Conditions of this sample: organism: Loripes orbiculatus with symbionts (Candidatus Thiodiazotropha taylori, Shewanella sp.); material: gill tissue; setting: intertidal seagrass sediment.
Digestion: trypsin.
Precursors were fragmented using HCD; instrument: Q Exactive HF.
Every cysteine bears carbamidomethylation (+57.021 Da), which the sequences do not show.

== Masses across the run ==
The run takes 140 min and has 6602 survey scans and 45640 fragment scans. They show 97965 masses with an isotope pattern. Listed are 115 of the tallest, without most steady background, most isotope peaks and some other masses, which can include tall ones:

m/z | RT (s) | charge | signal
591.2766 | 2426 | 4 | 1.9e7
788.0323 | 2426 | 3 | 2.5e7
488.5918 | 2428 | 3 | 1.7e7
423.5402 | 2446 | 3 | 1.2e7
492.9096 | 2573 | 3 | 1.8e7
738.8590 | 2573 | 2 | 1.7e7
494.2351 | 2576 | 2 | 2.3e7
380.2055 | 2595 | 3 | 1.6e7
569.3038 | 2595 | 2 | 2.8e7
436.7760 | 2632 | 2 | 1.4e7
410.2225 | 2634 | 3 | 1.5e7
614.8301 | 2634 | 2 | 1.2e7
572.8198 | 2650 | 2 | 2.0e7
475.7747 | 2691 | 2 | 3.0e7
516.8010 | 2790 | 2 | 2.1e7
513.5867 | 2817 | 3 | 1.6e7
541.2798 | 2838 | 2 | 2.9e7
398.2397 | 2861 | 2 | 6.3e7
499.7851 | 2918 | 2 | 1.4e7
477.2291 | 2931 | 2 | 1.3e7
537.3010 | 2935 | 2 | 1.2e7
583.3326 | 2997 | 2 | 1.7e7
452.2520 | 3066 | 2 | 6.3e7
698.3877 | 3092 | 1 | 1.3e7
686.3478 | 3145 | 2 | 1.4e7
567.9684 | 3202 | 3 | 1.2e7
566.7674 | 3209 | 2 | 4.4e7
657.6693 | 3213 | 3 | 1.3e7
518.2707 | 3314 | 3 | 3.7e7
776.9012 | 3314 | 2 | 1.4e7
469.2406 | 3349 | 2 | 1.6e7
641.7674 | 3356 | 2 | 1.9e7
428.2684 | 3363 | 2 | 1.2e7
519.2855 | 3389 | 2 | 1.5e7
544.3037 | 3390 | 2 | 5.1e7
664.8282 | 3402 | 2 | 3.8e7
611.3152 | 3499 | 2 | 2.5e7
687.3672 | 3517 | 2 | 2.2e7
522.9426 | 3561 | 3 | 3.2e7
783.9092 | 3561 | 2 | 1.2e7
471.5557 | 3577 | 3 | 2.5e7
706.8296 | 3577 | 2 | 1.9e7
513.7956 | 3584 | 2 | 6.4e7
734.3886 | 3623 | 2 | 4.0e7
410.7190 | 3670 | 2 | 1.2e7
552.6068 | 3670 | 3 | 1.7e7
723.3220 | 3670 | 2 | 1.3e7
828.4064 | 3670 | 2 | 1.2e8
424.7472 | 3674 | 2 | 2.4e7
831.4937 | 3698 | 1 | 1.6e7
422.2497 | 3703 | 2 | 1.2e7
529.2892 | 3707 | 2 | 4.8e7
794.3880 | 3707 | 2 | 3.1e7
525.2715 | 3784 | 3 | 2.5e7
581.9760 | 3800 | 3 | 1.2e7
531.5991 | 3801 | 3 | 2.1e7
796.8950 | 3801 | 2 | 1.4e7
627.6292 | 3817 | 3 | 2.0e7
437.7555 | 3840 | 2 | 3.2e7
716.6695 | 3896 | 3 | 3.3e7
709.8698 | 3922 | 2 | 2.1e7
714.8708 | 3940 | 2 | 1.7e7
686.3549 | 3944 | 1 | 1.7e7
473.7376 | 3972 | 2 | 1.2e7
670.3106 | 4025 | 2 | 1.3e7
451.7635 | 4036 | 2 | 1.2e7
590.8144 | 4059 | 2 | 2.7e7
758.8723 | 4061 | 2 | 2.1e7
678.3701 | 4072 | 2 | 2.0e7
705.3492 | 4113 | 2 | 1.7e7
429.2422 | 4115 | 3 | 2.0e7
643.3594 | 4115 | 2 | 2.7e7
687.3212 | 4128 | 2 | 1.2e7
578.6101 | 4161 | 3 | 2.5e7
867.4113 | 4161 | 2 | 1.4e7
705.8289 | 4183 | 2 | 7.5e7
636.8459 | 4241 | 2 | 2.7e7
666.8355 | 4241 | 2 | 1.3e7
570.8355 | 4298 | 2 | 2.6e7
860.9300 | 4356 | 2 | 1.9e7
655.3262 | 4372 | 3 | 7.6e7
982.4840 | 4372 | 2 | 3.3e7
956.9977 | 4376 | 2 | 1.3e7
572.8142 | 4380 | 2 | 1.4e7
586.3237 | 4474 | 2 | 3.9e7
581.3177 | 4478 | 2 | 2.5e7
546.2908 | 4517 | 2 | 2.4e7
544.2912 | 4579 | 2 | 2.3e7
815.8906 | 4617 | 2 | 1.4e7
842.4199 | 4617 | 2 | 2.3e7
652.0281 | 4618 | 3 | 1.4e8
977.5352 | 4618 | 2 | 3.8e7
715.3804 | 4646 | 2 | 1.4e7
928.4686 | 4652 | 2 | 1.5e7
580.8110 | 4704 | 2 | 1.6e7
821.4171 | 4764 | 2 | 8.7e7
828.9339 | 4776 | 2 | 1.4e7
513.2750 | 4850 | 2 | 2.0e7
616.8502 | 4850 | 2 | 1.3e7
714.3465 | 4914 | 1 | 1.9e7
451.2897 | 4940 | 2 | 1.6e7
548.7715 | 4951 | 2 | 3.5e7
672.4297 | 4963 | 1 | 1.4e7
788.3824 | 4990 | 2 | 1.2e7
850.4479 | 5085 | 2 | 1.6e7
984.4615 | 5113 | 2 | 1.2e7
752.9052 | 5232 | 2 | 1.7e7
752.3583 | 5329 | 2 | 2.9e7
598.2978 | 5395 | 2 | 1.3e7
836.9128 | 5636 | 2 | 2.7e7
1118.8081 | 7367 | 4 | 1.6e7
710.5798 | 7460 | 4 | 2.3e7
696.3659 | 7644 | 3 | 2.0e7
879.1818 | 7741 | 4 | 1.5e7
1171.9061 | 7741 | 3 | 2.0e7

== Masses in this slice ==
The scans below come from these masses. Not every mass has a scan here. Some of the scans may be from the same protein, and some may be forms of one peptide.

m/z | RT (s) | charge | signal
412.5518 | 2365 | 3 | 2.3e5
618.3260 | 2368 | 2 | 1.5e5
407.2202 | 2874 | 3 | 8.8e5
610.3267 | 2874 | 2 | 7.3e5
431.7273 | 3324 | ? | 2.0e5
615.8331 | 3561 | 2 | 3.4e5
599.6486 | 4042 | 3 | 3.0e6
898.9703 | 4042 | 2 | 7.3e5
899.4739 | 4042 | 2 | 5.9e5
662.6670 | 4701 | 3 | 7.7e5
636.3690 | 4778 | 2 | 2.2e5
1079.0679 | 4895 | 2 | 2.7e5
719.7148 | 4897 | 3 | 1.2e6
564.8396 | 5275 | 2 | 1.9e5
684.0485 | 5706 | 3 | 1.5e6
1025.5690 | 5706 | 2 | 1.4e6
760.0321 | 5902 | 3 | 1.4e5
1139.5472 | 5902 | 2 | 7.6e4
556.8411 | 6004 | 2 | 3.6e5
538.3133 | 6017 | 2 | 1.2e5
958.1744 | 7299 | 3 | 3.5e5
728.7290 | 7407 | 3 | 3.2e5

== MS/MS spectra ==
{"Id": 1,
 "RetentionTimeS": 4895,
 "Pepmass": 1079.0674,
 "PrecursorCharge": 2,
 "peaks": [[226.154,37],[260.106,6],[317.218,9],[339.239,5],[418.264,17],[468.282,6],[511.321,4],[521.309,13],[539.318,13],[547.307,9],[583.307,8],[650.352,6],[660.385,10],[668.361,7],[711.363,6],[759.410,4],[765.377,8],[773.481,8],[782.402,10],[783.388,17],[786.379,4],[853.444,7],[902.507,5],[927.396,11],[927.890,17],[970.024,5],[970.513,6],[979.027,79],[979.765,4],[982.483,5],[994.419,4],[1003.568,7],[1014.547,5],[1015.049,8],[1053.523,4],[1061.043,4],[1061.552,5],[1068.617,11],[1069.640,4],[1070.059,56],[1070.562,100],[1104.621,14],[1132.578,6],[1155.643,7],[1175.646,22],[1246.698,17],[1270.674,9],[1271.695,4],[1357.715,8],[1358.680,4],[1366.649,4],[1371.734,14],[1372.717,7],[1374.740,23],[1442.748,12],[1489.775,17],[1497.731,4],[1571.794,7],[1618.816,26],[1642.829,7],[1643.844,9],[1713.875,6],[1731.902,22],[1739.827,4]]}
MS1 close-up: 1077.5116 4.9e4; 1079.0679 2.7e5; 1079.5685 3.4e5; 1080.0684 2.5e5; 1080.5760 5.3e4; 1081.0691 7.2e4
Proposed sequence: EAPKLEDQAATTEILETGIK [99%]
Marked peaks: int. PK = 226.154, y(3) = 317.218, int. PKL = 339.239, y(4) = 418.264, int. PKLE = 468.282, a(5) = 511.321, b(5)-H2O = 521.309, b(5) = 539.318, y(5) = 547.307, int. PKLED = 583.307, b(6)-H2O = 650.352, y(6) = 660.385, b(6) = 668.361, int. PKLEDQ = 711.363, b(7)-H2O = 765.377, y(7) = 773.481, b(7) = 783.388, y(18)-H2O(2+) = 970.024, y(18)-NH3(2+) = 970.513, y(18)(2+) = 979.027, b(9) = 982.483, y(9) = 1003.568, y(19)(2+) = 1014.547, y(19)(2+) 13C = 1015.049, b(10) = 1053.523, p-H2O(2+) = 1070.059, p-NH3(2+) = 1070.562, y(10) = 1104.621, y(11) = 1175.646, y(12) = 1246.698, y(13)-NH3 = 1357.715, b(13)-H2O = 1366.649, y(13) = 1374.740, y(14) = 1489.775, b(14) = 1497.731, y(15) = 1618.816, y(16)-H2O = 1713.875, y(16) = 1731.902

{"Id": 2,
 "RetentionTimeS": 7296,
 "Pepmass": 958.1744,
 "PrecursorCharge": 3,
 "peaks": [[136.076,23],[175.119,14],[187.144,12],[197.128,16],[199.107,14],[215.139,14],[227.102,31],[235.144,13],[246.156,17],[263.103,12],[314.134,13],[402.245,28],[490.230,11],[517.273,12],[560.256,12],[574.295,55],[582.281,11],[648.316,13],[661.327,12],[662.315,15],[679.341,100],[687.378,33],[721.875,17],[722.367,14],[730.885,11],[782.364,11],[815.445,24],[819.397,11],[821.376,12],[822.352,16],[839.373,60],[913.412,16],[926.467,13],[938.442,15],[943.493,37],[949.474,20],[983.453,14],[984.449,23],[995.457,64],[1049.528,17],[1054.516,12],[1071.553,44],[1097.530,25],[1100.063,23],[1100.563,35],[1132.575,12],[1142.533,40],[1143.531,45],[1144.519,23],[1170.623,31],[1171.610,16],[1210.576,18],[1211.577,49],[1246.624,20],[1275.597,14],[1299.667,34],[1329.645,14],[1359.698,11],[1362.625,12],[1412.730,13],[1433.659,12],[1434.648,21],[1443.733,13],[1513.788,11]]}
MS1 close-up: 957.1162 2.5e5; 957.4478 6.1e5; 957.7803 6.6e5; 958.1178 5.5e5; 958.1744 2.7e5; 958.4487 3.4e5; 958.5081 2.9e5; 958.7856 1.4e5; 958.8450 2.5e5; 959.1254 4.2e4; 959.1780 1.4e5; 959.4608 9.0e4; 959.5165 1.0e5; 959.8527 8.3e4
Proposed sequence: VYEALKIDEANLTLEVQQQLGDGVAR [99%]
Marked peaks: Imm-Y = 136.076, y(1) = 175.119, a(2) = 235.144, y(2) = 246.156, y(4) = 402.245, y(5) = 517.273, y(6) = 574.295, y(7) = 687.378, b(13)-H2O(2+) = 721.875, b(13)-NH3(2+) = 722.367, b(13)(2+) = 730.885, y(8) = 815.445, y(9)-NH3 = 926.467, y(9) = 943.493, y(10)-NH3 = 1054.516, y(10) = 1071.553, b(10) = 1132.575, y(11) = 1170.623, b(11) = 1246.624, y(12) = 1299.667, b(12) = 1359.698, y(13) = 1412.730, b(13)-NH3 = 1443.733, y(14) = 1513.788

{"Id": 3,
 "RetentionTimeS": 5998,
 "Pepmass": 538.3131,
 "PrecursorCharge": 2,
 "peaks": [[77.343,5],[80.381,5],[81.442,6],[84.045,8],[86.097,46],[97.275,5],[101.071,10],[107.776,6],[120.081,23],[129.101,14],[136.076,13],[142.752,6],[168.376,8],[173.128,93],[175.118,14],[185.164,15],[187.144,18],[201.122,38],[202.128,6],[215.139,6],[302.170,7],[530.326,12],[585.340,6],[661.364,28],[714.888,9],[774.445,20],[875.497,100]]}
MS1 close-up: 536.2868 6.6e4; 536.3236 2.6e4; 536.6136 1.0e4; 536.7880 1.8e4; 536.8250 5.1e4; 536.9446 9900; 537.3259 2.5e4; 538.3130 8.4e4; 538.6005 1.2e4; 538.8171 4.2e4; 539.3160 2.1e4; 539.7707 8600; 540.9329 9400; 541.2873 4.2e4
Proposed sequence: TVTLMELIR [90%]
Marked peaks: Imm-E-H2O = 84.045, Imm-L/I = 86.097, a(2) = 173.128, y(1) = 175.118, int. TL-CO = 187.144, b(2) = 201.122, b(2) 13C = 202.128, int. TL = 215.139, b(3) = 302.170, y(4) = 530.326, y(5) = 661.364, y(6) = 774.445, y(7) = 875.497

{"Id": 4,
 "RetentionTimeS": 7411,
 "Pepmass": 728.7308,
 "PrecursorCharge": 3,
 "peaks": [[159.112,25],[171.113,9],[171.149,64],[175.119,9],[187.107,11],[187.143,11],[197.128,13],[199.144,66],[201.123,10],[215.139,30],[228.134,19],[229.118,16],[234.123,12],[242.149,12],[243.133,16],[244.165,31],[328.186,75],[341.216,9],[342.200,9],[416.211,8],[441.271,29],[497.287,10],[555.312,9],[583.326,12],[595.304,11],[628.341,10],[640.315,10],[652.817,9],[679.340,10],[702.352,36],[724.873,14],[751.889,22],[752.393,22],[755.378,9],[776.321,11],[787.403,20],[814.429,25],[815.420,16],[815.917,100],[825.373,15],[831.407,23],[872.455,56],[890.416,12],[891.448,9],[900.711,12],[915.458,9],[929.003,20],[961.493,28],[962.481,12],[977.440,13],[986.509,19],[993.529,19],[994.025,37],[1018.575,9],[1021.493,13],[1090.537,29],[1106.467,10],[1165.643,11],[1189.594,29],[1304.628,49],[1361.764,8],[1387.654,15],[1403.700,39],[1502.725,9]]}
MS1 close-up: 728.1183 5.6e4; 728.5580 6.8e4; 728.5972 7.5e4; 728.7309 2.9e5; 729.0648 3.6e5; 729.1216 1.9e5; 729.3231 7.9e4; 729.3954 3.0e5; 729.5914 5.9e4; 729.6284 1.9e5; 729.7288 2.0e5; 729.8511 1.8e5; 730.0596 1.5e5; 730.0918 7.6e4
Proposed sequence: VVEIIGAVVDVEFPRGEMPK [99%]
Marked peaks: int. IG = 171.113, a(2) = 171.149, b(2) = 199.144, int. VE-CO = 201.123, int. EI-CO = 215.139, int. GAV = 228.134, int. VE = 229.118, int. IGA = 242.149, int. EI = 243.133, y(2) = 244.165, b(3) = 328.186, int. IGAV = 341.216, int. VEI = 342.200, b(4) = 441.271, y(10)(2+) = 595.304, y(11)(2+) = 652.817, y(12)(2+) = 702.352, y(13)(2+) = 751.889, y(13)(2+) 13C = 752.393, y(14)(2+) = 787.403, y(7) = 814.429, y(15)(2+) = 815.917, y(16)(2+) = 872.455, y(17)(2+) = 929.003, y(8) = 961.493, y(18)(2+) = 993.529, y(18)(2+) 13C = 994.025, y(9) = 1090.537, y(10) = 1189.594, y(11) = 1304.628, y(12) = 1403.700

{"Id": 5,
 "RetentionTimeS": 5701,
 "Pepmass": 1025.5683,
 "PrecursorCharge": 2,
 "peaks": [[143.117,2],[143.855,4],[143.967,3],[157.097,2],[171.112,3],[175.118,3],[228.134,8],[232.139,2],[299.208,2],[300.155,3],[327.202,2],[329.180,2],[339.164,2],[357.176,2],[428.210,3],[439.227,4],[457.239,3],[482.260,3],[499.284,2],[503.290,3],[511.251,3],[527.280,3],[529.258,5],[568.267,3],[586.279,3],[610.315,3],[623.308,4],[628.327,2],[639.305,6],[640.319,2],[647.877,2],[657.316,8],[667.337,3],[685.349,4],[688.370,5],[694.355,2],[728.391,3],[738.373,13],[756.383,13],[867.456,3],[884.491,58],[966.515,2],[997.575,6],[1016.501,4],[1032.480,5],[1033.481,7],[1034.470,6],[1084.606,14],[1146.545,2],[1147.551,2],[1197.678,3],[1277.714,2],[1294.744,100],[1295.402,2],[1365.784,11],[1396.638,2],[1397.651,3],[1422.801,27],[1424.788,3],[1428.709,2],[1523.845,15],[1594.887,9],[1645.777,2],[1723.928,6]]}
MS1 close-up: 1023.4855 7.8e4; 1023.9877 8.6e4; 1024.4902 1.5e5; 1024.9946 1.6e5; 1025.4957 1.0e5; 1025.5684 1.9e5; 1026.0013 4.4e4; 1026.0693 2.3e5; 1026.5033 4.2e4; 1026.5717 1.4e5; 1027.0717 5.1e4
Proposed sequence: GVAVEATGAPISIPVGQGTLGR [99%]
Marked peaks: int. VA-CO = 143.117, b(2) = 157.097, int. VA = 171.112, y(1) = 175.118, b(3) = 228.134, y(2) = 232.139, a(4) = 299.208, int. AVE = 300.155, b(4) = 327.202, int. GTLG = 329.180, int. PVGQG = 439.227, a(6) = 499.284, y(5) = 503.290, b(6) = 527.280, b(7)-H2O = 610.315, b(7) = 628.327, y(13)(2+) = 647.877, b(8)-H2O = 667.337, b(8) = 685.349, y(7) = 688.370, a(9) = 728.391, b(9)-H2O = 738.373, b(9) = 756.383, y(9)-NH3 = 867.456, y(9) = 884.491, b(11) = 966.515, y(10) = 997.575, y(11) = 1084.606, y(13)-NH3 = 1277.714, y(13) = 1294.744, y(14) = 1365.784, y(15) = 1422.801, y(16) = 1523.845, y(17) = 1594.887, y(18) = 1723.928

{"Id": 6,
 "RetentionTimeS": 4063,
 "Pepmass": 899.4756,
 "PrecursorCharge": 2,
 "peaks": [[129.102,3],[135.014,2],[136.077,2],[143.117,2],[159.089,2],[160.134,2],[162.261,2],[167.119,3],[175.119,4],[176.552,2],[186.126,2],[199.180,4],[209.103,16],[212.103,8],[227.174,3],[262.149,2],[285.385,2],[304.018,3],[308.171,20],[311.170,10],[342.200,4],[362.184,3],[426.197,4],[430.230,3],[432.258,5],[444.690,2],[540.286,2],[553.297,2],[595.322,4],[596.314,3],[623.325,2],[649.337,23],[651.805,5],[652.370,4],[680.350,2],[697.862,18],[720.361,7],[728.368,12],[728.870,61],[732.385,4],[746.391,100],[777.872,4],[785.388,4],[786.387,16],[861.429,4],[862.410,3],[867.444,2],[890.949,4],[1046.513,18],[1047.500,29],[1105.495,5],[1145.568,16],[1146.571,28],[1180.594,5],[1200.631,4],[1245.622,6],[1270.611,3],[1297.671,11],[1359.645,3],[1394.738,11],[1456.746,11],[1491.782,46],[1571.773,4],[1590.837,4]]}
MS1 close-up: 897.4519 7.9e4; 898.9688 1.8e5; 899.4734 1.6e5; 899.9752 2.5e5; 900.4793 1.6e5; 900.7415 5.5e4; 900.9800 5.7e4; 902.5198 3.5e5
Proposed sequence: ILDPNVVGQ(deam)EHYSVAR [85%]
Marked peaks: Imm-Y = 136.077, y(1) = 175.119, a(2) = 199.180, b(2) = 227.174, b(3) = 342.200, y(4) = 432.258, b(5) = 553.297, y(5) = 595.322, y(11)(2+) = 623.325, b(6) = 652.370, y(12)(2+) = 680.350, y(13)-NH3(2+) = 720.361, y(13)(2+) = 728.870, y(6) = 732.385, y(14)-NH3(2+) = 777.872, y(14)(2+) = 786.387, y(7) = 861.429, p-NH3(2+) = 890.949, y(9) = 1047.500, y(10) = 1146.571, y(11) = 1245.622, y(12) = 1359.645, y(13) = 1456.746, y(14) = 1571.773

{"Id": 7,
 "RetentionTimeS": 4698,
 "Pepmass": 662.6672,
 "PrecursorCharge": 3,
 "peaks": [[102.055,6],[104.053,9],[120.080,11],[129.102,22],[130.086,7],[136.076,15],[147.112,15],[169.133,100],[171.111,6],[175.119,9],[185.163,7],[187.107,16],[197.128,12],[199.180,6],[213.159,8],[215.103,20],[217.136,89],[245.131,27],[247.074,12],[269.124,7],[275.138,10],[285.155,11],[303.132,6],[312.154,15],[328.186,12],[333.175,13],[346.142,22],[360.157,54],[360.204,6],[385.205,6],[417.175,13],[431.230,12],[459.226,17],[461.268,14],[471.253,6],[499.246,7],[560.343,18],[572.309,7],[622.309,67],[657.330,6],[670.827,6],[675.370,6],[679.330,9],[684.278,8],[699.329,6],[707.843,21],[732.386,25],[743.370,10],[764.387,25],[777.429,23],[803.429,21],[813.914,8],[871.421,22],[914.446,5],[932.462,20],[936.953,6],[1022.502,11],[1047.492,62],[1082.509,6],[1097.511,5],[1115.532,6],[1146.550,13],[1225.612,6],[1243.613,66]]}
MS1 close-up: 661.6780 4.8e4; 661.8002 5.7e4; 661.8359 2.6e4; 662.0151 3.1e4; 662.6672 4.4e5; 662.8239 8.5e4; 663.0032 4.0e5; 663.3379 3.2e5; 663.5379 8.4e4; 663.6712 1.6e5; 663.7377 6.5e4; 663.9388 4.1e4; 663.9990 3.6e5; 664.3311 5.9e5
Proposed sequence: IMDVLGNPVDEAGDVKADK [99%]
Marked peaks: Imm-E = 102.055, Imm-M = 104.053, y(1)-H2O = 129.102, y(1)-NH3 = 130.086, y(1) = 147.112, int. PV-CO = 169.133, int. LG = 171.111, int. VL-CO = 185.163, int. DV-CO = 187.107, int. PV = 197.128, int. VL = 213.159, int. DV = 215.103, a(2) = 217.136, b(2) = 245.131, int. MD = 247.074, int. GNP = 269.124, int. LGN = 285.155, int. PVD = 312.154, int. DVL = 328.186, y(3) = 333.175, int. MDV = 346.142, b(3) = 360.157, int. DVLG = 385.205, a(4) = 431.230, b(4) = 459.226, y(4) = 461.268, y(5) = 560.343, b(5) = 572.309, y(12)(2+) = 622.309, y(13)-NH3(2+) = 670.827, y(6) = 675.370, y(13)(2+) = 679.330, y(14)-NH3(2+) = 699.329, y(14)(2+) = 707.843, y(7) = 732.386, b(7) = 743.370, y(15)(2+) = 764.387, y(8) = 803.429, y(16)(2+) = 813.914, y(17)(2+) = 871.421, y(9)-H2O = 914.446, y(9) = 932.462, y(18)(2+) = 936.953, y(10) = 1047.492, y(11) = 1146.550, y(12)-H2O = 1225.612, y(12) = 1243.613

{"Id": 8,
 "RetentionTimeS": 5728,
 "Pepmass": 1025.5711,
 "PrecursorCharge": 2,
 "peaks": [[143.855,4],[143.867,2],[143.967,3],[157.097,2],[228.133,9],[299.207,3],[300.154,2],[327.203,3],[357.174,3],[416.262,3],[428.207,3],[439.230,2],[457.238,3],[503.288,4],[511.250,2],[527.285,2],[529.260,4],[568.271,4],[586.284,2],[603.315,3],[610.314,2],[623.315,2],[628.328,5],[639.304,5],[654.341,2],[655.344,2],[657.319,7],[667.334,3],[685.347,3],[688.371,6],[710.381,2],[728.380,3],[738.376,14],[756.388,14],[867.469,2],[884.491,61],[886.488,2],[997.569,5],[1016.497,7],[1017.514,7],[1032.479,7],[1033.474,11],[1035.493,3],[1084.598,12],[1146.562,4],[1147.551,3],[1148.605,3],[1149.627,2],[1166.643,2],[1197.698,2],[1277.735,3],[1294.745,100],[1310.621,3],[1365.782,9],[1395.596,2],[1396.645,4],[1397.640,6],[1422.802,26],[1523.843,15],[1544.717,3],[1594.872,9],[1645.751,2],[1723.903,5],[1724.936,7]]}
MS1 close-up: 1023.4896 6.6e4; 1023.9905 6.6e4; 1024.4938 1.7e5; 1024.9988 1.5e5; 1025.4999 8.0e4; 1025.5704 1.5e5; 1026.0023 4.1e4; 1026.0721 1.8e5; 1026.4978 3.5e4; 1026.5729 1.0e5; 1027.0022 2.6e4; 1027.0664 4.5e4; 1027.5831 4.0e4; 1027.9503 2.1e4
The same precursor as scan 5 and at about the same time. Shared peaks include scan 5's y(10), y(11), y(13), y(14), y(15), y(16), y(17) and y(18).
Proposed sequence: GVAVEATGAPISIPVGQGTLGR [99%]
Marked peaks: b(2) = 157.097, b(3) = 228.133, a(4) = 299.207, int. AVE = 300.154, b(4) = 327.203, int. PVGQG = 439.230, y(5) = 503.288, b(6) = 527.285, b(7)-H2O = 610.314, b(7) = 628.328, b(8)-H2O = 667.334, b(8) = 685.347, y(7) = 688.371, b(9)-H2O = 738.376, b(9) = 756.388, y(9)-NH3 = 867.469, y(9) = 884.491, y(10) = 997.569, y(11) = 1084.598, b(13) = 1166.643, y(12) = 1197.698, y(13)-NH3 = 1277.735, y(13) = 1294.745, y(14) = 1365.782, y(15) = 1422.802, y(16) = 1523.843, y(17) = 1594.872, y(18) = 1723.903

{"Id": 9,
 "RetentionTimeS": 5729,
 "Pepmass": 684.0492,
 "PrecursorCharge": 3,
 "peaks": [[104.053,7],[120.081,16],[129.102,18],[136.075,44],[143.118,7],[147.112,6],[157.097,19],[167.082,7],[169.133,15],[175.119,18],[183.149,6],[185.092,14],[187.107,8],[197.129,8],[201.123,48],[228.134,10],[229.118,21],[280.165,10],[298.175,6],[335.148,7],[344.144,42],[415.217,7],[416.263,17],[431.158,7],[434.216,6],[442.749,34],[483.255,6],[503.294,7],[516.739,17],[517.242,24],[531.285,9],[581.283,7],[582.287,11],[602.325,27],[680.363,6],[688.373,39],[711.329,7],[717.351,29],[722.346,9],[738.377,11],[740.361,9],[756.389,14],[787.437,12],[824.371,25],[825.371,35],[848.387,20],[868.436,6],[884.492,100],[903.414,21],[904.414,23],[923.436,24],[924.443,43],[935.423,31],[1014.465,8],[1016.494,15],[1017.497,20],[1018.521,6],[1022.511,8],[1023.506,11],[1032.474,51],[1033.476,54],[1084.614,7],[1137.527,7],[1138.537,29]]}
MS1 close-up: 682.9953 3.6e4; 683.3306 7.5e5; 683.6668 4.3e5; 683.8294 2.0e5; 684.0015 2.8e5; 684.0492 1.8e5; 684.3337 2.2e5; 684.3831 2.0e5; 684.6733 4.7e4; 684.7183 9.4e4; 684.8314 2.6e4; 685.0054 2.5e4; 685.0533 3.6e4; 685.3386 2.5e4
Same neutral mass as scan 8, at another charge and at about the same time. Shared peaks include that scan's b(2), b(3), b(9), y(5), y(7), y(9) and y(11).
Proposed sequence: GVAVEATGAPISIPVGQGTLGR [90%]
Marked peaks: a(2) = 129.102, b(2) = 157.097, y(1) = 175.119, b(3) = 228.134, int. PIS-H2O = 280.165, int. PIS = 298.175, y(9)(2+) = 442.749, y(5) = 503.294, y(7) = 688.373, b(9)-H2O = 738.377, b(9) = 756.389, y(8) = 787.437, y(9) = 884.492, y(11) = 1084.614

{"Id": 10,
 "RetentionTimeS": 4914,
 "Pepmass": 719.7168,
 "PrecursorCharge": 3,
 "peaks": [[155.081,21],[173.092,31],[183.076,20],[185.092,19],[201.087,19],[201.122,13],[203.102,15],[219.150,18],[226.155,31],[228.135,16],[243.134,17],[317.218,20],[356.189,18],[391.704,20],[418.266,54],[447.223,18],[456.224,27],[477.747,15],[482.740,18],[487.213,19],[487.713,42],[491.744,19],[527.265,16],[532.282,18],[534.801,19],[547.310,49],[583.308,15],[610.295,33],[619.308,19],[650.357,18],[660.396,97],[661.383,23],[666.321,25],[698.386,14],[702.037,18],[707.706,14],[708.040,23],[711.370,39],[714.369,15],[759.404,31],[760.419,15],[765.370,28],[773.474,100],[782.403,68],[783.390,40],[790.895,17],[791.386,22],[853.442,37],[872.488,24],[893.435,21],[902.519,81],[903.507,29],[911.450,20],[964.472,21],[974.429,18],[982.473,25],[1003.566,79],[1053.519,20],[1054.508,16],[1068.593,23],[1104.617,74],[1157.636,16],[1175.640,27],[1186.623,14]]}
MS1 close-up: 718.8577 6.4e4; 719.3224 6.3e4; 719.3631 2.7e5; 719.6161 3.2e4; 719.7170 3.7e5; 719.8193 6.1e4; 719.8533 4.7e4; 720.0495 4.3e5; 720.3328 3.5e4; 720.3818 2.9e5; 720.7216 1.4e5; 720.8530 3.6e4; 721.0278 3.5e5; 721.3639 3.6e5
Same neutral mass as scan 1, at another charge and at about the same time. Recurring here: scan 1's y(3), y(4), y(5), y(6), y(7), y(9), y(10) and y(11).
Proposed sequence: EAPKLEDQAATTEILETGIK [99%]
Marked peaks: a(2) = 173.092, b(2)-H2O = 183.076, int. TT-H2O = 185.092, b(2) = 201.087, y(4)-NH3(2+) = 201.122, int. TT = 203.102, int. PK = 226.155, int. LE = 243.134, y(3) = 317.218, y(4) = 418.266, b(8)-H2O(2+) = 447.223, b(8)(2+) = 456.224, b(9)-H2O(2+) = 482.740, b(9)(2+) = 491.744, b(10)(2+) = 527.265, y(5) = 547.310, int. PKLED = 583.308, b(12)-H2O(2+) = 619.308, b(6)-H2O = 650.357, y(6) = 660.396, int. PKLEDQ = 711.370, b(7)-H2O = 765.370, y(7) = 773.474, b(7) = 783.390, b(8)-H2O = 893.435, y(8) = 902.519, b(8) = 911.450, b(9)-H2O = 964.472, b(9) = 982.473, y(9) = 1003.566, b(10) = 1053.519, y(10) = 1104.617, y(11)-H2O = 1157.636, y(11) = 1175.640

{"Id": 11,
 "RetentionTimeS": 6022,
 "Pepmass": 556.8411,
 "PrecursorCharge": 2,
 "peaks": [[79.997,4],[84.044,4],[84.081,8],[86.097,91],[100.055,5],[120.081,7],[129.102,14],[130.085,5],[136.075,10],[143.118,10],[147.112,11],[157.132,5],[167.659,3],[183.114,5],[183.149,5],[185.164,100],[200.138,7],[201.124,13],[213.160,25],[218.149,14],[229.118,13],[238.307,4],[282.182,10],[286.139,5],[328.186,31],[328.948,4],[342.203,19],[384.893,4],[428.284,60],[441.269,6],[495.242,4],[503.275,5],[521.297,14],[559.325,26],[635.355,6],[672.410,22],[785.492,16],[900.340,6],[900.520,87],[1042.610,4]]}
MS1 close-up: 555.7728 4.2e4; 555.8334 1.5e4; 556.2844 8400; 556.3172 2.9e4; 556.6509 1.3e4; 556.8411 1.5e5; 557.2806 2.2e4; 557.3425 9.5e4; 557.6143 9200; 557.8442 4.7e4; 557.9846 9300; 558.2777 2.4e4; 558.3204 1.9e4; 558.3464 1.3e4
Proposed sequence: VIDLIMPIAK [99%]
Marked peaks: Imm-K-NH3 = 84.081, Imm-L/I = 86.097, y(1)-H2O = 129.102, y(1)-NH3 = 130.085, y(1) = 147.112, a(2) = 185.164, y(2)-H2O = 200.138, y(2)-NH3 = 201.124, b(2) = 213.160, y(2) = 218.149, int. ID = 229.118, int. PIA = 282.182, b(3) = 328.186, int. IDL = 342.203, y(4) = 428.284, b(4) = 441.269, y(5) = 559.325, y(6) = 672.410, y(7) = 785.492, y(8) = 900.520

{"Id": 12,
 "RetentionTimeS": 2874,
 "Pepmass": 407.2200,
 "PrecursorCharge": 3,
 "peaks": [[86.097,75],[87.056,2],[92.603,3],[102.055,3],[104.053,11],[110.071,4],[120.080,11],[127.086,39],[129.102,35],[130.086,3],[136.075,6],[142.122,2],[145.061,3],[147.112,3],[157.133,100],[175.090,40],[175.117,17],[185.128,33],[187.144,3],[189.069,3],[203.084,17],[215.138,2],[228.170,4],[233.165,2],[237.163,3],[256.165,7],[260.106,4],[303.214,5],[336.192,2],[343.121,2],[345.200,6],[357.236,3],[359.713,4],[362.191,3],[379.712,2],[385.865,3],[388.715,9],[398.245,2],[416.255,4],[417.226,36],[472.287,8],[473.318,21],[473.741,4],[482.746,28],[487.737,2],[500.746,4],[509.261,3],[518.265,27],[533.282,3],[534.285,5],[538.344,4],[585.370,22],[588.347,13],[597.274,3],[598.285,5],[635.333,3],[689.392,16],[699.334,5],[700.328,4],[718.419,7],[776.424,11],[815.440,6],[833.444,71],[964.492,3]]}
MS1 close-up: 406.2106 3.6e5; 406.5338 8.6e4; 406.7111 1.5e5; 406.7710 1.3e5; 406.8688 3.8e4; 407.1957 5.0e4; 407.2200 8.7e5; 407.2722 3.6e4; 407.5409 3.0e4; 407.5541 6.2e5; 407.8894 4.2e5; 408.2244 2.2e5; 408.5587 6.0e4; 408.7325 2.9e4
Proposed sequence: AIAMGSTDGLKR [99%]
Marked peaks: Imm-L/I = 86.097, Imm-M = 104.053, int. GS = 145.061, a(2) = 157.133, int. AM-CO = 175.090, y(1) = 175.117, b(2) = 185.128, int. MG = 189.069, int. AM = 203.084, a(3) = 228.170, y(4)(2+) = 237.163, b(3) = 256.165, int. AMG = 260.106, y(2) = 303.214, y(6)-H2O(2+) = 336.192, y(6)(2+) = 345.200, y(7)-H2O(2+) = 379.712, y(7)(2+) = 388.715, y(8)(2+) = 417.226, y(4) = 473.318, y(9)-H2O(2+) = 473.741, y(9)(2+) = 482.746, y(10)-H2O(2+) = 509.261, y(10)(2+) = 518.265, y(5) = 588.347, y(6) = 689.392, y(7) = 776.424, y(8)-H2O = 815.440, y(8) = 833.444, y(9) = 964.492

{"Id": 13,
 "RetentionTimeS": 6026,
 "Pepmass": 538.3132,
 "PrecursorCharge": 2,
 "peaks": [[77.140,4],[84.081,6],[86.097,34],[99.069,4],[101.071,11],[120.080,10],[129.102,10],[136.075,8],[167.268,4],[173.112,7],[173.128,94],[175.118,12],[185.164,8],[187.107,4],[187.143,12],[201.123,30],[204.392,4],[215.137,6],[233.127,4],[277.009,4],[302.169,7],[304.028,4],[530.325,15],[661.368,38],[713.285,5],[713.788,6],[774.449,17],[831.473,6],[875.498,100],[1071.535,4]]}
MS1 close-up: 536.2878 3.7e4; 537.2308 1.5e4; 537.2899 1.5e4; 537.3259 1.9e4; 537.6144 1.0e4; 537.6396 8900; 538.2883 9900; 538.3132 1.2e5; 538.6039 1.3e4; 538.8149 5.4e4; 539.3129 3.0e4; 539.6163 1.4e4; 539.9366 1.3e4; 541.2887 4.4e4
Same precursor as scan 3 and at about the same time. Recurring here: that scan's b(2), b(3), y(1), y(4), y(5), y(6) and y(7).
Proposed sequence: TVTLMELIR [90%]
Marked peaks: Imm-L/I = 86.097, a(2) = 173.128, y(1) = 175.118, int. TL-CO = 187.143, b(2) = 201.123, int. TL = 215.137, b(3) = 302.169, y(4) = 530.325, y(5) = 661.368, y(6) = 774.449, y(7) = 875.498

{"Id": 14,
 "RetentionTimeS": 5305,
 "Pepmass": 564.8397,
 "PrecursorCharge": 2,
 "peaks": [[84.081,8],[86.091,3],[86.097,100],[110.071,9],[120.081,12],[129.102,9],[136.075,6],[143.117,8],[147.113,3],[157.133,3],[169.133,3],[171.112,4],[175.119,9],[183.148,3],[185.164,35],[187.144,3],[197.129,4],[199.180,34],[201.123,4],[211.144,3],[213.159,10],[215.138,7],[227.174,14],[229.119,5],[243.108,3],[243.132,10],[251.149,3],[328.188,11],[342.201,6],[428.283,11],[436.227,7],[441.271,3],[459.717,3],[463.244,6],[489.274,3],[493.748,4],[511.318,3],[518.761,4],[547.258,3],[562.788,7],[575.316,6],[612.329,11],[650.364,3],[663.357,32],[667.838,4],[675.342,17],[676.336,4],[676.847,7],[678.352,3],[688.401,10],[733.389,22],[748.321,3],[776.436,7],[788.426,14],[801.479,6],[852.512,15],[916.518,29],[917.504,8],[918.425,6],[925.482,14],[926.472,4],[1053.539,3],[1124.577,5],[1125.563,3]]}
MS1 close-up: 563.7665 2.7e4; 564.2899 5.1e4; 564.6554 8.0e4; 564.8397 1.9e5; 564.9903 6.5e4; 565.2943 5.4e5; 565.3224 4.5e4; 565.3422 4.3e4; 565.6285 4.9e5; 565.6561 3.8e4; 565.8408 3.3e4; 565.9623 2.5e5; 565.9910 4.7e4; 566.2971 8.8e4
Against scan 11, this peptide measures about 16.00 Da heavier. Recurring here: that scan's b(2), b(3), b(4), y(1) and y(4). Moved by the same mass: scan 11's y(5) to 575.316, y(6) to 688.401, y(7) to 801.479, y(8) to 916.518.
Proposed sequence: VIDLIM(ox)PIAK [99%]
Marked peaks: Imm-K-NH3 = 84.081, Imm-L/I = 86.097, y(1)-H2O = 129.102, y(1) = 147.113, a(2) = 185.164, y(2)-NH3 = 201.123, b(2) = 213.159, b(3) = 328.188, int. IDL = 342.201, y(4) = 428.283, b(4) = 441.271, y(5) = 575.316, y(6) = 688.401, y(7) = 801.479, y(8)-CH4SO = 852.512, y(8) = 916.518

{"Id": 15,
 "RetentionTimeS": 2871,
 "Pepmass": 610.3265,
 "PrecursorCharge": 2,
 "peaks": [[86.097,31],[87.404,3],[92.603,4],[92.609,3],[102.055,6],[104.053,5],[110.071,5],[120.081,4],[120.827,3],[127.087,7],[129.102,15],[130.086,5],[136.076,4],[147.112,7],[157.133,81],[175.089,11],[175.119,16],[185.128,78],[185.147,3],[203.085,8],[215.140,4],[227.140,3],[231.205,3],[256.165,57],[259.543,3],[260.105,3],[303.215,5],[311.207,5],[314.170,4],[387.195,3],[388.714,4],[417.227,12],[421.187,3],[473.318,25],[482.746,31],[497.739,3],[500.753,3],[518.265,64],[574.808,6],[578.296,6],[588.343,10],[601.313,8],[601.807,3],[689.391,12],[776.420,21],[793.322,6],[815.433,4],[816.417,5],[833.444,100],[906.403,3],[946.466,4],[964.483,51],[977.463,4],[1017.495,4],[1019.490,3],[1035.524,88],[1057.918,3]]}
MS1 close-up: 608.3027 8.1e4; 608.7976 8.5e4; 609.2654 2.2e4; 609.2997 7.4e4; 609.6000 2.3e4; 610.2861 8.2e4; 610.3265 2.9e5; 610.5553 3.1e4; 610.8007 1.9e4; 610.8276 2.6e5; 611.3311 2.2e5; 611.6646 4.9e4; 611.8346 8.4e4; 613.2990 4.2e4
The same neutral mass as scan 12, at another charge and at about the same time. Recurring here: that scan's y(6), y(7), y(7)(2+), y(8), y(8)(2+), y(9), y(9)(2+) and y(10)(2+).
Proposed sequence: AIAMGSTDGLKR [99%]
Marked peaks: Imm-L/I = 86.097, Imm-M = 104.053, a(2) = 157.133, int. AM-CO = 175.089, y(1) = 175.119, b(2) = 185.128, int. AM = 203.085, b(3) = 256.165, int. AMG = 260.105, y(2) = 303.215, y(7)(2+) = 388.714, y(8)(2+) = 417.227, y(4) = 473.318, y(9)(2+) = 482.746, y(10)(2+) = 518.265, y(11)(2+) = 574.808, y(5) = 588.343, p-H2O(2+) = 601.313, p-NH3(2+) = 601.807, y(6) = 689.391, y(7) = 776.420, y(8)-H2O = 815.433, y(8)-NH3 = 816.417, y(8) = 833.444, y(9)-H2O = 946.466, y(9) = 964.483, y(10) = 1035.524

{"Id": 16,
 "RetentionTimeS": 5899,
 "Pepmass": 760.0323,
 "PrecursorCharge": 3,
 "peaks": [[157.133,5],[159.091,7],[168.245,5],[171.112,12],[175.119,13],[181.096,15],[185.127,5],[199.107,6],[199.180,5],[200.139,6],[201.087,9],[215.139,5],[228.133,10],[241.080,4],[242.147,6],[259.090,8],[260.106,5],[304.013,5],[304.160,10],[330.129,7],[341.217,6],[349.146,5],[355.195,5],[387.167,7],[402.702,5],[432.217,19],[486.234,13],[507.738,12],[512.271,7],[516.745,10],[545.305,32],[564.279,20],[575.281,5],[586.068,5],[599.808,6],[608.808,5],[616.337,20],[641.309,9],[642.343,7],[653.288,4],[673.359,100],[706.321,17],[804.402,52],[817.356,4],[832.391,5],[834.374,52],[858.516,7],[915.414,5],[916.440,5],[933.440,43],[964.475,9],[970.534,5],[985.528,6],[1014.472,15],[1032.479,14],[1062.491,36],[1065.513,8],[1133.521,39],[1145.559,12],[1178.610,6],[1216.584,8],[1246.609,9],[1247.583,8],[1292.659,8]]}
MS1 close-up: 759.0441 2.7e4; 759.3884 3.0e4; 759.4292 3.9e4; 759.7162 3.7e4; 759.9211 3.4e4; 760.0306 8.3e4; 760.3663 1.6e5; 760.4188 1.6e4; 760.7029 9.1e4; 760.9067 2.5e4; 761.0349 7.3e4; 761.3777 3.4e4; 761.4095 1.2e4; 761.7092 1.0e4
Proposed sequence: MPSAVGYQPTLAEEMGALQER [98%]
Marked peaks: int. LA-CO = 157.133, int. AV = 171.112, y(1) = 175.119, int. PT-H2O = 181.096, int. LA = 185.127, int. PT = 199.107, int. AE = 201.087, int. TL = 215.139, int. AVG = 228.133, int. EE-H2O = 241.080, int. LQ = 242.147, int. EE = 259.090, int. MGA = 260.106, y(2) = 304.160, int. AEE = 330.129, int. GYQ = 349.146, int. PSAV = 355.195, b(4) = 387.167, y(7)(2+) = 402.702, y(3) = 432.217, b(5) = 486.234, int. PTLAE = 512.271, y(4) = 545.305, int. PSAVGY = 575.281, y(5) = 616.337, int. PTLAEE = 641.309, y(6) = 673.359, b(7) = 706.321, y(7) = 804.402, b(8)-NH3 = 817.356, b(8) = 834.374, y(8) = 933.440, b(10)-H2O = 1014.472, b(10) = 1032.479, y(9) = 1062.491, y(20)-NH3(2+) = 1065.513, y(10) = 1133.521, b(11) = 1145.559, b(12) = 1216.584, y(11) = 1246.609

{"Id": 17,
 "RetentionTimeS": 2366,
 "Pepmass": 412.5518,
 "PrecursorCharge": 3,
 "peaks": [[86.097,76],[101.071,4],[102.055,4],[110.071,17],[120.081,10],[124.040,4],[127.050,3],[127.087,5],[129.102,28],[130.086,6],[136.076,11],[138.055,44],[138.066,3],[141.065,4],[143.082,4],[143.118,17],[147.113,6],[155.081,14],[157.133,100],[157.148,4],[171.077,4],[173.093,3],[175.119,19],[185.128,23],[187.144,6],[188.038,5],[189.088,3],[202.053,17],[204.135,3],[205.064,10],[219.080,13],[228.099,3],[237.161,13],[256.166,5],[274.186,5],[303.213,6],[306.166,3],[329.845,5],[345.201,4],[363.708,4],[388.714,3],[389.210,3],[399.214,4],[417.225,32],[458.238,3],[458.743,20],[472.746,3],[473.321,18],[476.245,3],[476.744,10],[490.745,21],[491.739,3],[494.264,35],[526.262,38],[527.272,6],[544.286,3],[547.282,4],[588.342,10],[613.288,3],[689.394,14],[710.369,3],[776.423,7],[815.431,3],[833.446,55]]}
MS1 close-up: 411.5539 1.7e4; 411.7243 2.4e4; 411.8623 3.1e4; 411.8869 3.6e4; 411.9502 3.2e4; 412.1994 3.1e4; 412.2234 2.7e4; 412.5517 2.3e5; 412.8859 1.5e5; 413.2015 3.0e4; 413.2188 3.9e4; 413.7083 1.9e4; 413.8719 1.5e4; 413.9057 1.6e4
Relative to scan 15, the neutral mass is about 16.00 Da heavier. Shared peaks include scan 15's y(2), y(4), y(5), y(6), y(7), y(7)(2+), y(8) and y(8)(2+). Moved by the same mass, divided by the ion's charge: that scan's y(9)(2+) to 490.745, y(10)(2+) to 526.262.
Proposed sequence: AIAM(ox)GSTDGLKR [99%]
Marked peaks: Imm-L/I = 86.097, a(2) = 157.133, int. ST-H2O = 171.077, y(1) = 175.119, b(2) = 185.128, int. ST = 189.088, int. M(ox)G = 205.064, int. AM(ox) = 219.080, y(4)(2+) = 237.161, b(3) = 256.166, y(2) = 303.213, y(6)(2+) = 345.201, y(7)(2+) = 388.714, y(8)(2+) = 417.225, y(9)-CH4SO(2+) = 458.743, y(4) = 473.321, y(9)(2+) = 490.745, y(10)-CH4SO(2+) = 494.264, y(10)(2+) = 526.262, y(5) = 588.342, y(6) = 689.394, y(7) = 776.423, y(8)-H2O = 815.431, y(8) = 833.446

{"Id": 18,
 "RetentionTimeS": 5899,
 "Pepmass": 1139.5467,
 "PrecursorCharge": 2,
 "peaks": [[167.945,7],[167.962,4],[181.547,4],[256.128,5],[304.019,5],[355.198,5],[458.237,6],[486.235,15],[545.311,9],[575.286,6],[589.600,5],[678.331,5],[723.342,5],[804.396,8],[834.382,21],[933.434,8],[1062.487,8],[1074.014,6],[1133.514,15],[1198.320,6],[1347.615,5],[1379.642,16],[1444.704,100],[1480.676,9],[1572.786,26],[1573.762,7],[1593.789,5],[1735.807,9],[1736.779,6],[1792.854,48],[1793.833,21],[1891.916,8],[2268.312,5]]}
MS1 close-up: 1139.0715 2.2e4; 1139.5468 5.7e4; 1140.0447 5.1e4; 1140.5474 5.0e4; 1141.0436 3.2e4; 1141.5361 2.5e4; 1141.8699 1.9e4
The same neutral mass as scan 16, at another charge and at about the same time. Recurring here: that scan's b(5), b(8), y(4), y(7), y(8), y(9) and y(10).
Proposed sequence: MPSAVGYQPTLAEEMGALQER [99%]
Marked peaks: int. PSA = 256.128, int. PSAV = 355.198, b(5) = 486.235, y(4) = 545.311, y(7) = 804.396, b(8) = 834.382, y(8) = 933.434, y(9) = 1062.487, y(20)(2+) = 1074.014, y(10) = 1133.514, y(13) = 1444.704, y(14) = 1572.786, y(15) = 1735.807, y(16) = 1792.854, y(17) = 1891.916

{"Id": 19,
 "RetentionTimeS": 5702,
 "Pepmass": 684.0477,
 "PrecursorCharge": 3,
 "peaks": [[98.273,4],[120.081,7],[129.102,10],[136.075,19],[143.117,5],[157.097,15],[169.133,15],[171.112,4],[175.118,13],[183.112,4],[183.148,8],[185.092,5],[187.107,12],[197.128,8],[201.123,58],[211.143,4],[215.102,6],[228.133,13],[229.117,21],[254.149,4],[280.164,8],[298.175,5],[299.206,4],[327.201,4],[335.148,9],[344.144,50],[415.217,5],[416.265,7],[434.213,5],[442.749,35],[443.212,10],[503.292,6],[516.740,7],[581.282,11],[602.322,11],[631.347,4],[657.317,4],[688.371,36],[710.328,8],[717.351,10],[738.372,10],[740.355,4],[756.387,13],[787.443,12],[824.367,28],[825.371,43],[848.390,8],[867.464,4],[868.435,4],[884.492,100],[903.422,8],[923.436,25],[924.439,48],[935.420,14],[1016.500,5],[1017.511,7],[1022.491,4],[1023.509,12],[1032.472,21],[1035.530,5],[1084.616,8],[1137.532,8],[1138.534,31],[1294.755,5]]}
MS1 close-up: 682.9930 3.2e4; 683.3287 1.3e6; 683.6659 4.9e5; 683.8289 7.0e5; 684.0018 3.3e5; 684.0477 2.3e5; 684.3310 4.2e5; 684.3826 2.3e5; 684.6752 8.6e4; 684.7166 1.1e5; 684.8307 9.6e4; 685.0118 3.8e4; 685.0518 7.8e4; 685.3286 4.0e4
Same neutral mass as scan 5, in a different charge state and at about the same time. Recurring here: that scan's b(4), b(9), y(1), y(5), y(7), y(9), y(11) and y(13).
Proposed sequence: GVAVEATGAPISIPVGQGTLGR [99%]
Marked peaks: a(2) = 129.102, b(2) = 157.097, y(1) = 175.118, b(3) = 228.133, int. PVG = 254.149, int. PIS-H2O = 280.164, int. PIS = 298.175, a(4) = 299.206, b(4) = 327.201, y(9)(2+) = 442.749, y(5) = 503.292, y(6) = 631.347, y(7) = 688.371, b(9)-H2O = 738.372, b(9) = 756.387, y(8) = 787.443, y(9)-NH3 = 867.464, y(9) = 884.492, y(11) = 1084.616, y(13) = 1294.755

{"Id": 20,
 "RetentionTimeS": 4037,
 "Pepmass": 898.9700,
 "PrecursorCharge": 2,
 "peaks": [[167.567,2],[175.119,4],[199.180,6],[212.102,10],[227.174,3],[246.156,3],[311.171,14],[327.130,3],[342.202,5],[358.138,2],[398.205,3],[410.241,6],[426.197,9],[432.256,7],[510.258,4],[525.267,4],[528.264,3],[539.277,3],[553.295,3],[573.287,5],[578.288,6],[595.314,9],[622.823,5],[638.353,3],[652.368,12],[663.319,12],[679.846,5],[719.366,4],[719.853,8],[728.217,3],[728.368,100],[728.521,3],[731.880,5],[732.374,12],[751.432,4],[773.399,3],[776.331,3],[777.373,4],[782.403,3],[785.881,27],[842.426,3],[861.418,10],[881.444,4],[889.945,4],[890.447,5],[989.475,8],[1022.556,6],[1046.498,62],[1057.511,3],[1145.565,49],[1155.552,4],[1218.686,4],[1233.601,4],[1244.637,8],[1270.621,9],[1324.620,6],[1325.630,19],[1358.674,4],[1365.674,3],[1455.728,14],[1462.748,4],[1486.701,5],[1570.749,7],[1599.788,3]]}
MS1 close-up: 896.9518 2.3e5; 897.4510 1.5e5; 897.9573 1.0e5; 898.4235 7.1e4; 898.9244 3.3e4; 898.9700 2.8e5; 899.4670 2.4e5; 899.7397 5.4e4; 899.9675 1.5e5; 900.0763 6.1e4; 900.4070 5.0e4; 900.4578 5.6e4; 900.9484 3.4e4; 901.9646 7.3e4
Against scan 6, the neutral mass is about 1.01 Da lighter. Shared peaks include scan 6's b(3), b(5), b(6), y(1), y(4), y(5), y(6) and y(7). Shifted by that mass, divided by the ion's charge: that scan's y(9) to 1046.498, y(10) to 1145.565, y(11) to 1244.637, y(11)(2+) to 622.823, y(12)(2+) to 679.846.
Proposed sequence: ILDPNVVGQEHYSVAR [99%]
Marked peaks: y(1) = 175.119, a(2) = 199.180, int. PN = 212.102, b(2) = 227.174, y(2) = 246.156, int. PNV = 311.171, int. DPN = 327.130, b(3) = 342.202, int. PNVV = 410.241, int. DPNV = 426.197, y(4) = 432.256, b(5) = 553.295, y(10)(2+) = 573.287, y(5)-NH3 = 578.288, y(5) = 595.314, y(11)(2+) = 622.823, b(6) = 652.368, y(12)(2+) = 679.846, y(13)-H2O(2+) = 719.366, y(13)-NH3(2+) = 719.853, y(13)(2+) = 728.368, y(6) = 732.374, b(7) = 751.432, y(14)-NH3(2+) = 777.373, y(14)(2+) = 785.881, y(15)(2+) = 842.426, y(7) = 861.418, p-NH3(2+) = 890.447, y(8) = 989.475, y(9) = 1046.498, y(10) = 1145.565, y(11) = 1244.637, y(12) = 1358.674, b(12) = 1365.674, y(13) = 1455.728, y(14) = 1570.749

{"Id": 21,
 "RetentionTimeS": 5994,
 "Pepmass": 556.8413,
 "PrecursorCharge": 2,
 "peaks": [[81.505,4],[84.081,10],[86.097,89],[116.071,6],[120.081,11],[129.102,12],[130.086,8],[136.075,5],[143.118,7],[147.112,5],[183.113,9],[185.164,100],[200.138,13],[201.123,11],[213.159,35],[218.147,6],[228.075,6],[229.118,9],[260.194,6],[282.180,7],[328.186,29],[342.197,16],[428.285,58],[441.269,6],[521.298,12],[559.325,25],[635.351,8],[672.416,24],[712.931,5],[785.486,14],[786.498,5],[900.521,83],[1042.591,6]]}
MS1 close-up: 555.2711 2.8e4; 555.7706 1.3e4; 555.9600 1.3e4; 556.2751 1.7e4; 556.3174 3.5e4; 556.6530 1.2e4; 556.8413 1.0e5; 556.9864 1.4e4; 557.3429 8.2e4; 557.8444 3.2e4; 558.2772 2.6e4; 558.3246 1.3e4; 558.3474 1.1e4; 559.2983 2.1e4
Same precursor as scan 11 and at about the same time. The peaks in common include scan 11's b(4), y(1), y(2), y(4), y(5), y(6), y(7) and y(8).
Proposed sequence: VIDLIMPIAK [99%]
Marked peaks: Imm-K-NH3 = 84.081, Imm-L/I = 86.097, y(1)-H2O = 129.102, y(1)-NH3 = 130.086, y(1) = 147.112, a(2) = 185.164, y(2)-H2O = 200.138, y(2)-NH3 = 201.123, b(2) = 213.159, y(2) = 218.147, int. ID = 229.118, int. PIA = 282.180, b(3) = 328.186, y(4) = 428.285, b(4) = 441.269, y(5) = 559.325, y(6) = 672.416, y(7) = 785.486, y(8) = 900.521

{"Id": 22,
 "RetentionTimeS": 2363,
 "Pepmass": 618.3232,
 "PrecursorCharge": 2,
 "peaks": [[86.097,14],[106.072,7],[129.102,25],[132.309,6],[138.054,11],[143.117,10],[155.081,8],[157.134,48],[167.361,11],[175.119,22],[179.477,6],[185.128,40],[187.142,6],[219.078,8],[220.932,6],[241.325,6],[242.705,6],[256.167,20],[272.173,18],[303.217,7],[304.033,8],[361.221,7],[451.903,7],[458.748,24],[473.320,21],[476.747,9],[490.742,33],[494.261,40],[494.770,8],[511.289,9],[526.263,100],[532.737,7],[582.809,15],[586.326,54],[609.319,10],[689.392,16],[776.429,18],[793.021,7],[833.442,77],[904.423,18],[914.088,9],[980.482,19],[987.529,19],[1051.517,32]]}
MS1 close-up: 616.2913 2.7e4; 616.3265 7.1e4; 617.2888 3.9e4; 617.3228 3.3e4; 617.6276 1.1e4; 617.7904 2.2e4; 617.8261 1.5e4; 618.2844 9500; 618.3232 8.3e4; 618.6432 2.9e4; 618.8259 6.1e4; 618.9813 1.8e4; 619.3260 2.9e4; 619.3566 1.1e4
The same neutral mass as scan 17, at another charge and at about the same time. Shared peaks include scan 17's y(1), y(2), y(4), y(6), y(7), y(8), y(9)(2+) and y(10)(2+).
Proposed sequence: AIAM(ox)GSTDGLKR [99%]
Marked peaks: Imm-L/I = 86.097, a(2) = 157.134, y(1) = 175.119, b(2) = 185.128, int. AM(ox) = 219.078, b(3) = 256.167, y(2) = 303.217, y(9)-CH4SO(2+) = 458.748, y(4) = 473.320, y(9)(2+) = 490.742, y(10)-CH4SO(2+) = 494.261, y(10)(2+) = 526.263, y(11)(2+) = 582.809, p-CH4SO(2+) = 586.326, p-H2O(2+) = 609.319, y(6) = 689.392, y(7) = 776.429, y(8) = 833.442, y(9) = 980.482, y(10)-CH4SO = 987.529, y(10) = 1051.517

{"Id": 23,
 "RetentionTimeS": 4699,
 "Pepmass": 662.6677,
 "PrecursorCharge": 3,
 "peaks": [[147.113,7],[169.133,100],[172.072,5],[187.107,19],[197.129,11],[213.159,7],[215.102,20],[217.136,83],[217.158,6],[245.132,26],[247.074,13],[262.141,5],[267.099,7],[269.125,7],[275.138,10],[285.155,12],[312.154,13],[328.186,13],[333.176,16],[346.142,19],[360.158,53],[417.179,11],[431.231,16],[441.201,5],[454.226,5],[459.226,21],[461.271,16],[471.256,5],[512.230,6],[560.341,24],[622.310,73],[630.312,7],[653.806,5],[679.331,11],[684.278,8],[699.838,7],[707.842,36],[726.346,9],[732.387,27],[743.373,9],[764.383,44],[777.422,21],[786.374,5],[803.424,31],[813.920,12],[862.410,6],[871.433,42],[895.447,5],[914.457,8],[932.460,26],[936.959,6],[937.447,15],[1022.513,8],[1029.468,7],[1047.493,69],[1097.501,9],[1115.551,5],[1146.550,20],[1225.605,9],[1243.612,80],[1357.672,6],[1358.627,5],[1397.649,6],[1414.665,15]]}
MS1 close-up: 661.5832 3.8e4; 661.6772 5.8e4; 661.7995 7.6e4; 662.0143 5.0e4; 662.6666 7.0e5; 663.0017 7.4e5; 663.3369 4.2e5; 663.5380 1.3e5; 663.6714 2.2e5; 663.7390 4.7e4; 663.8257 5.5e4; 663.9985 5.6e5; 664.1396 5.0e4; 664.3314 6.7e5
The same precursor as scan 7 and at about the same time. The peaks in common include scan 7's y(12), y(12)(2+), y(13)(2+), y(14)(2+), y(15)(2+), y(16)(2+), y(17)(2+) and y(18)(2+).
Proposed sequence: IMDVLGNPVDEAGDVKADK [99%]
Marked peaks: y(1) = 147.113, int. PV-CO = 169.133, int. GN = 172.072, int. DV-CO = 187.107, int. PV = 197.129, int. VL = 213.159, int. DV = 215.102, a(2) = 217.136, b(2) = 245.132, int. MD = 247.074, y(2) = 262.141, int. GNP = 269.125, int. LGN = 285.155, int. PVD = 312.154, int. DVL = 328.186, y(3) = 333.176, int. MDV = 346.142, b(3) = 360.158, a(4) = 431.231, b(4) = 459.226, y(4) = 461.271, int. PVDEA = 512.230, y(5) = 560.341, y(12)(2+) = 622.310, y(13)(2+) = 679.331, y(14)(2+) = 707.842, b(7)-NH3 = 726.346, y(7) = 732.387, b(7) = 743.373, y(15)(2+) = 764.383, y(8) = 803.424, y(16)(2+) = 813.920, y(17)(2+) = 871.433, y(9)-H2O = 914.457, y(9) = 932.460, y(18)(2+) = 936.959, y(10) = 1047.493, y(12)-H2O = 1225.605, y(12) = 1243.612, y(14)-NH3 = 1397.649, y(14) = 1414.665

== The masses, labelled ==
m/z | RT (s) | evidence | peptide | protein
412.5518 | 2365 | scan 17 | AIAM(ox)GSTDGLKR | atpD
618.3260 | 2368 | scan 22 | AIAM(ox)GSTDGLKR | atpD
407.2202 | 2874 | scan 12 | AIAMGSTDGLKR | atpD
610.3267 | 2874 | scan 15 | AIAMGSTDGLKR | atpD
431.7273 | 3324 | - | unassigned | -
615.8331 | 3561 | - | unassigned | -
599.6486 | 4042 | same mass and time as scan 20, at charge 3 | ILDPNVVGQEHYSVAR | atpD
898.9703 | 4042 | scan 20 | ILDPNVVGQEHYSVAR | atpD
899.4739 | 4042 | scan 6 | ILDPNVVGQ(deam)EHYSVAR | atpD
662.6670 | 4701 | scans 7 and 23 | IMDVLGNPVDEAGDVKADK | atpD
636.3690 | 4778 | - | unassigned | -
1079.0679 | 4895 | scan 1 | EAPKLEDQAATTEILETGIK | atpD
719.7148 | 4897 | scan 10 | EAPKLEDQAATTEILETGIK | atpD
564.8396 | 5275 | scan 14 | VIDLIM(ox)PIAK | atpD
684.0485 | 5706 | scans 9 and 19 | GVAVEATGAPISIPVGQGTLGR | atpD
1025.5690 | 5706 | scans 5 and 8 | GVAVEATGAPISIPVGQGTLGR | atpD
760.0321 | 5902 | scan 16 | MPSAVGYQPTLAEEMGALQER | atpD
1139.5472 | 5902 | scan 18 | MPSAVGYQPTLAEEMGALQER | atpD
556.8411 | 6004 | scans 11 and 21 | VIDLIMPIAK | atpD
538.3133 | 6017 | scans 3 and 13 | TVTLMELIR | a variant or close relative of atpD
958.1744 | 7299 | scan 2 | VYEALKIDEANLTLEVQQQLGDGVAR | atpD
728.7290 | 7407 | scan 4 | VVEIIGAVVDVEFPRGEMPK | atpD

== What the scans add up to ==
- Scans 1, 2, 3, 4, 5, 6, 7, 8, 9, 10, 11, 12, 13, 14, 15, 16, 17, 18, 19, 20, 21, 22 and 23: 10 peptides of ATP synthase subunit beta (atpD, A0A9E4T4J2, Candidatus Thiodiazotropha) or of its close relatives.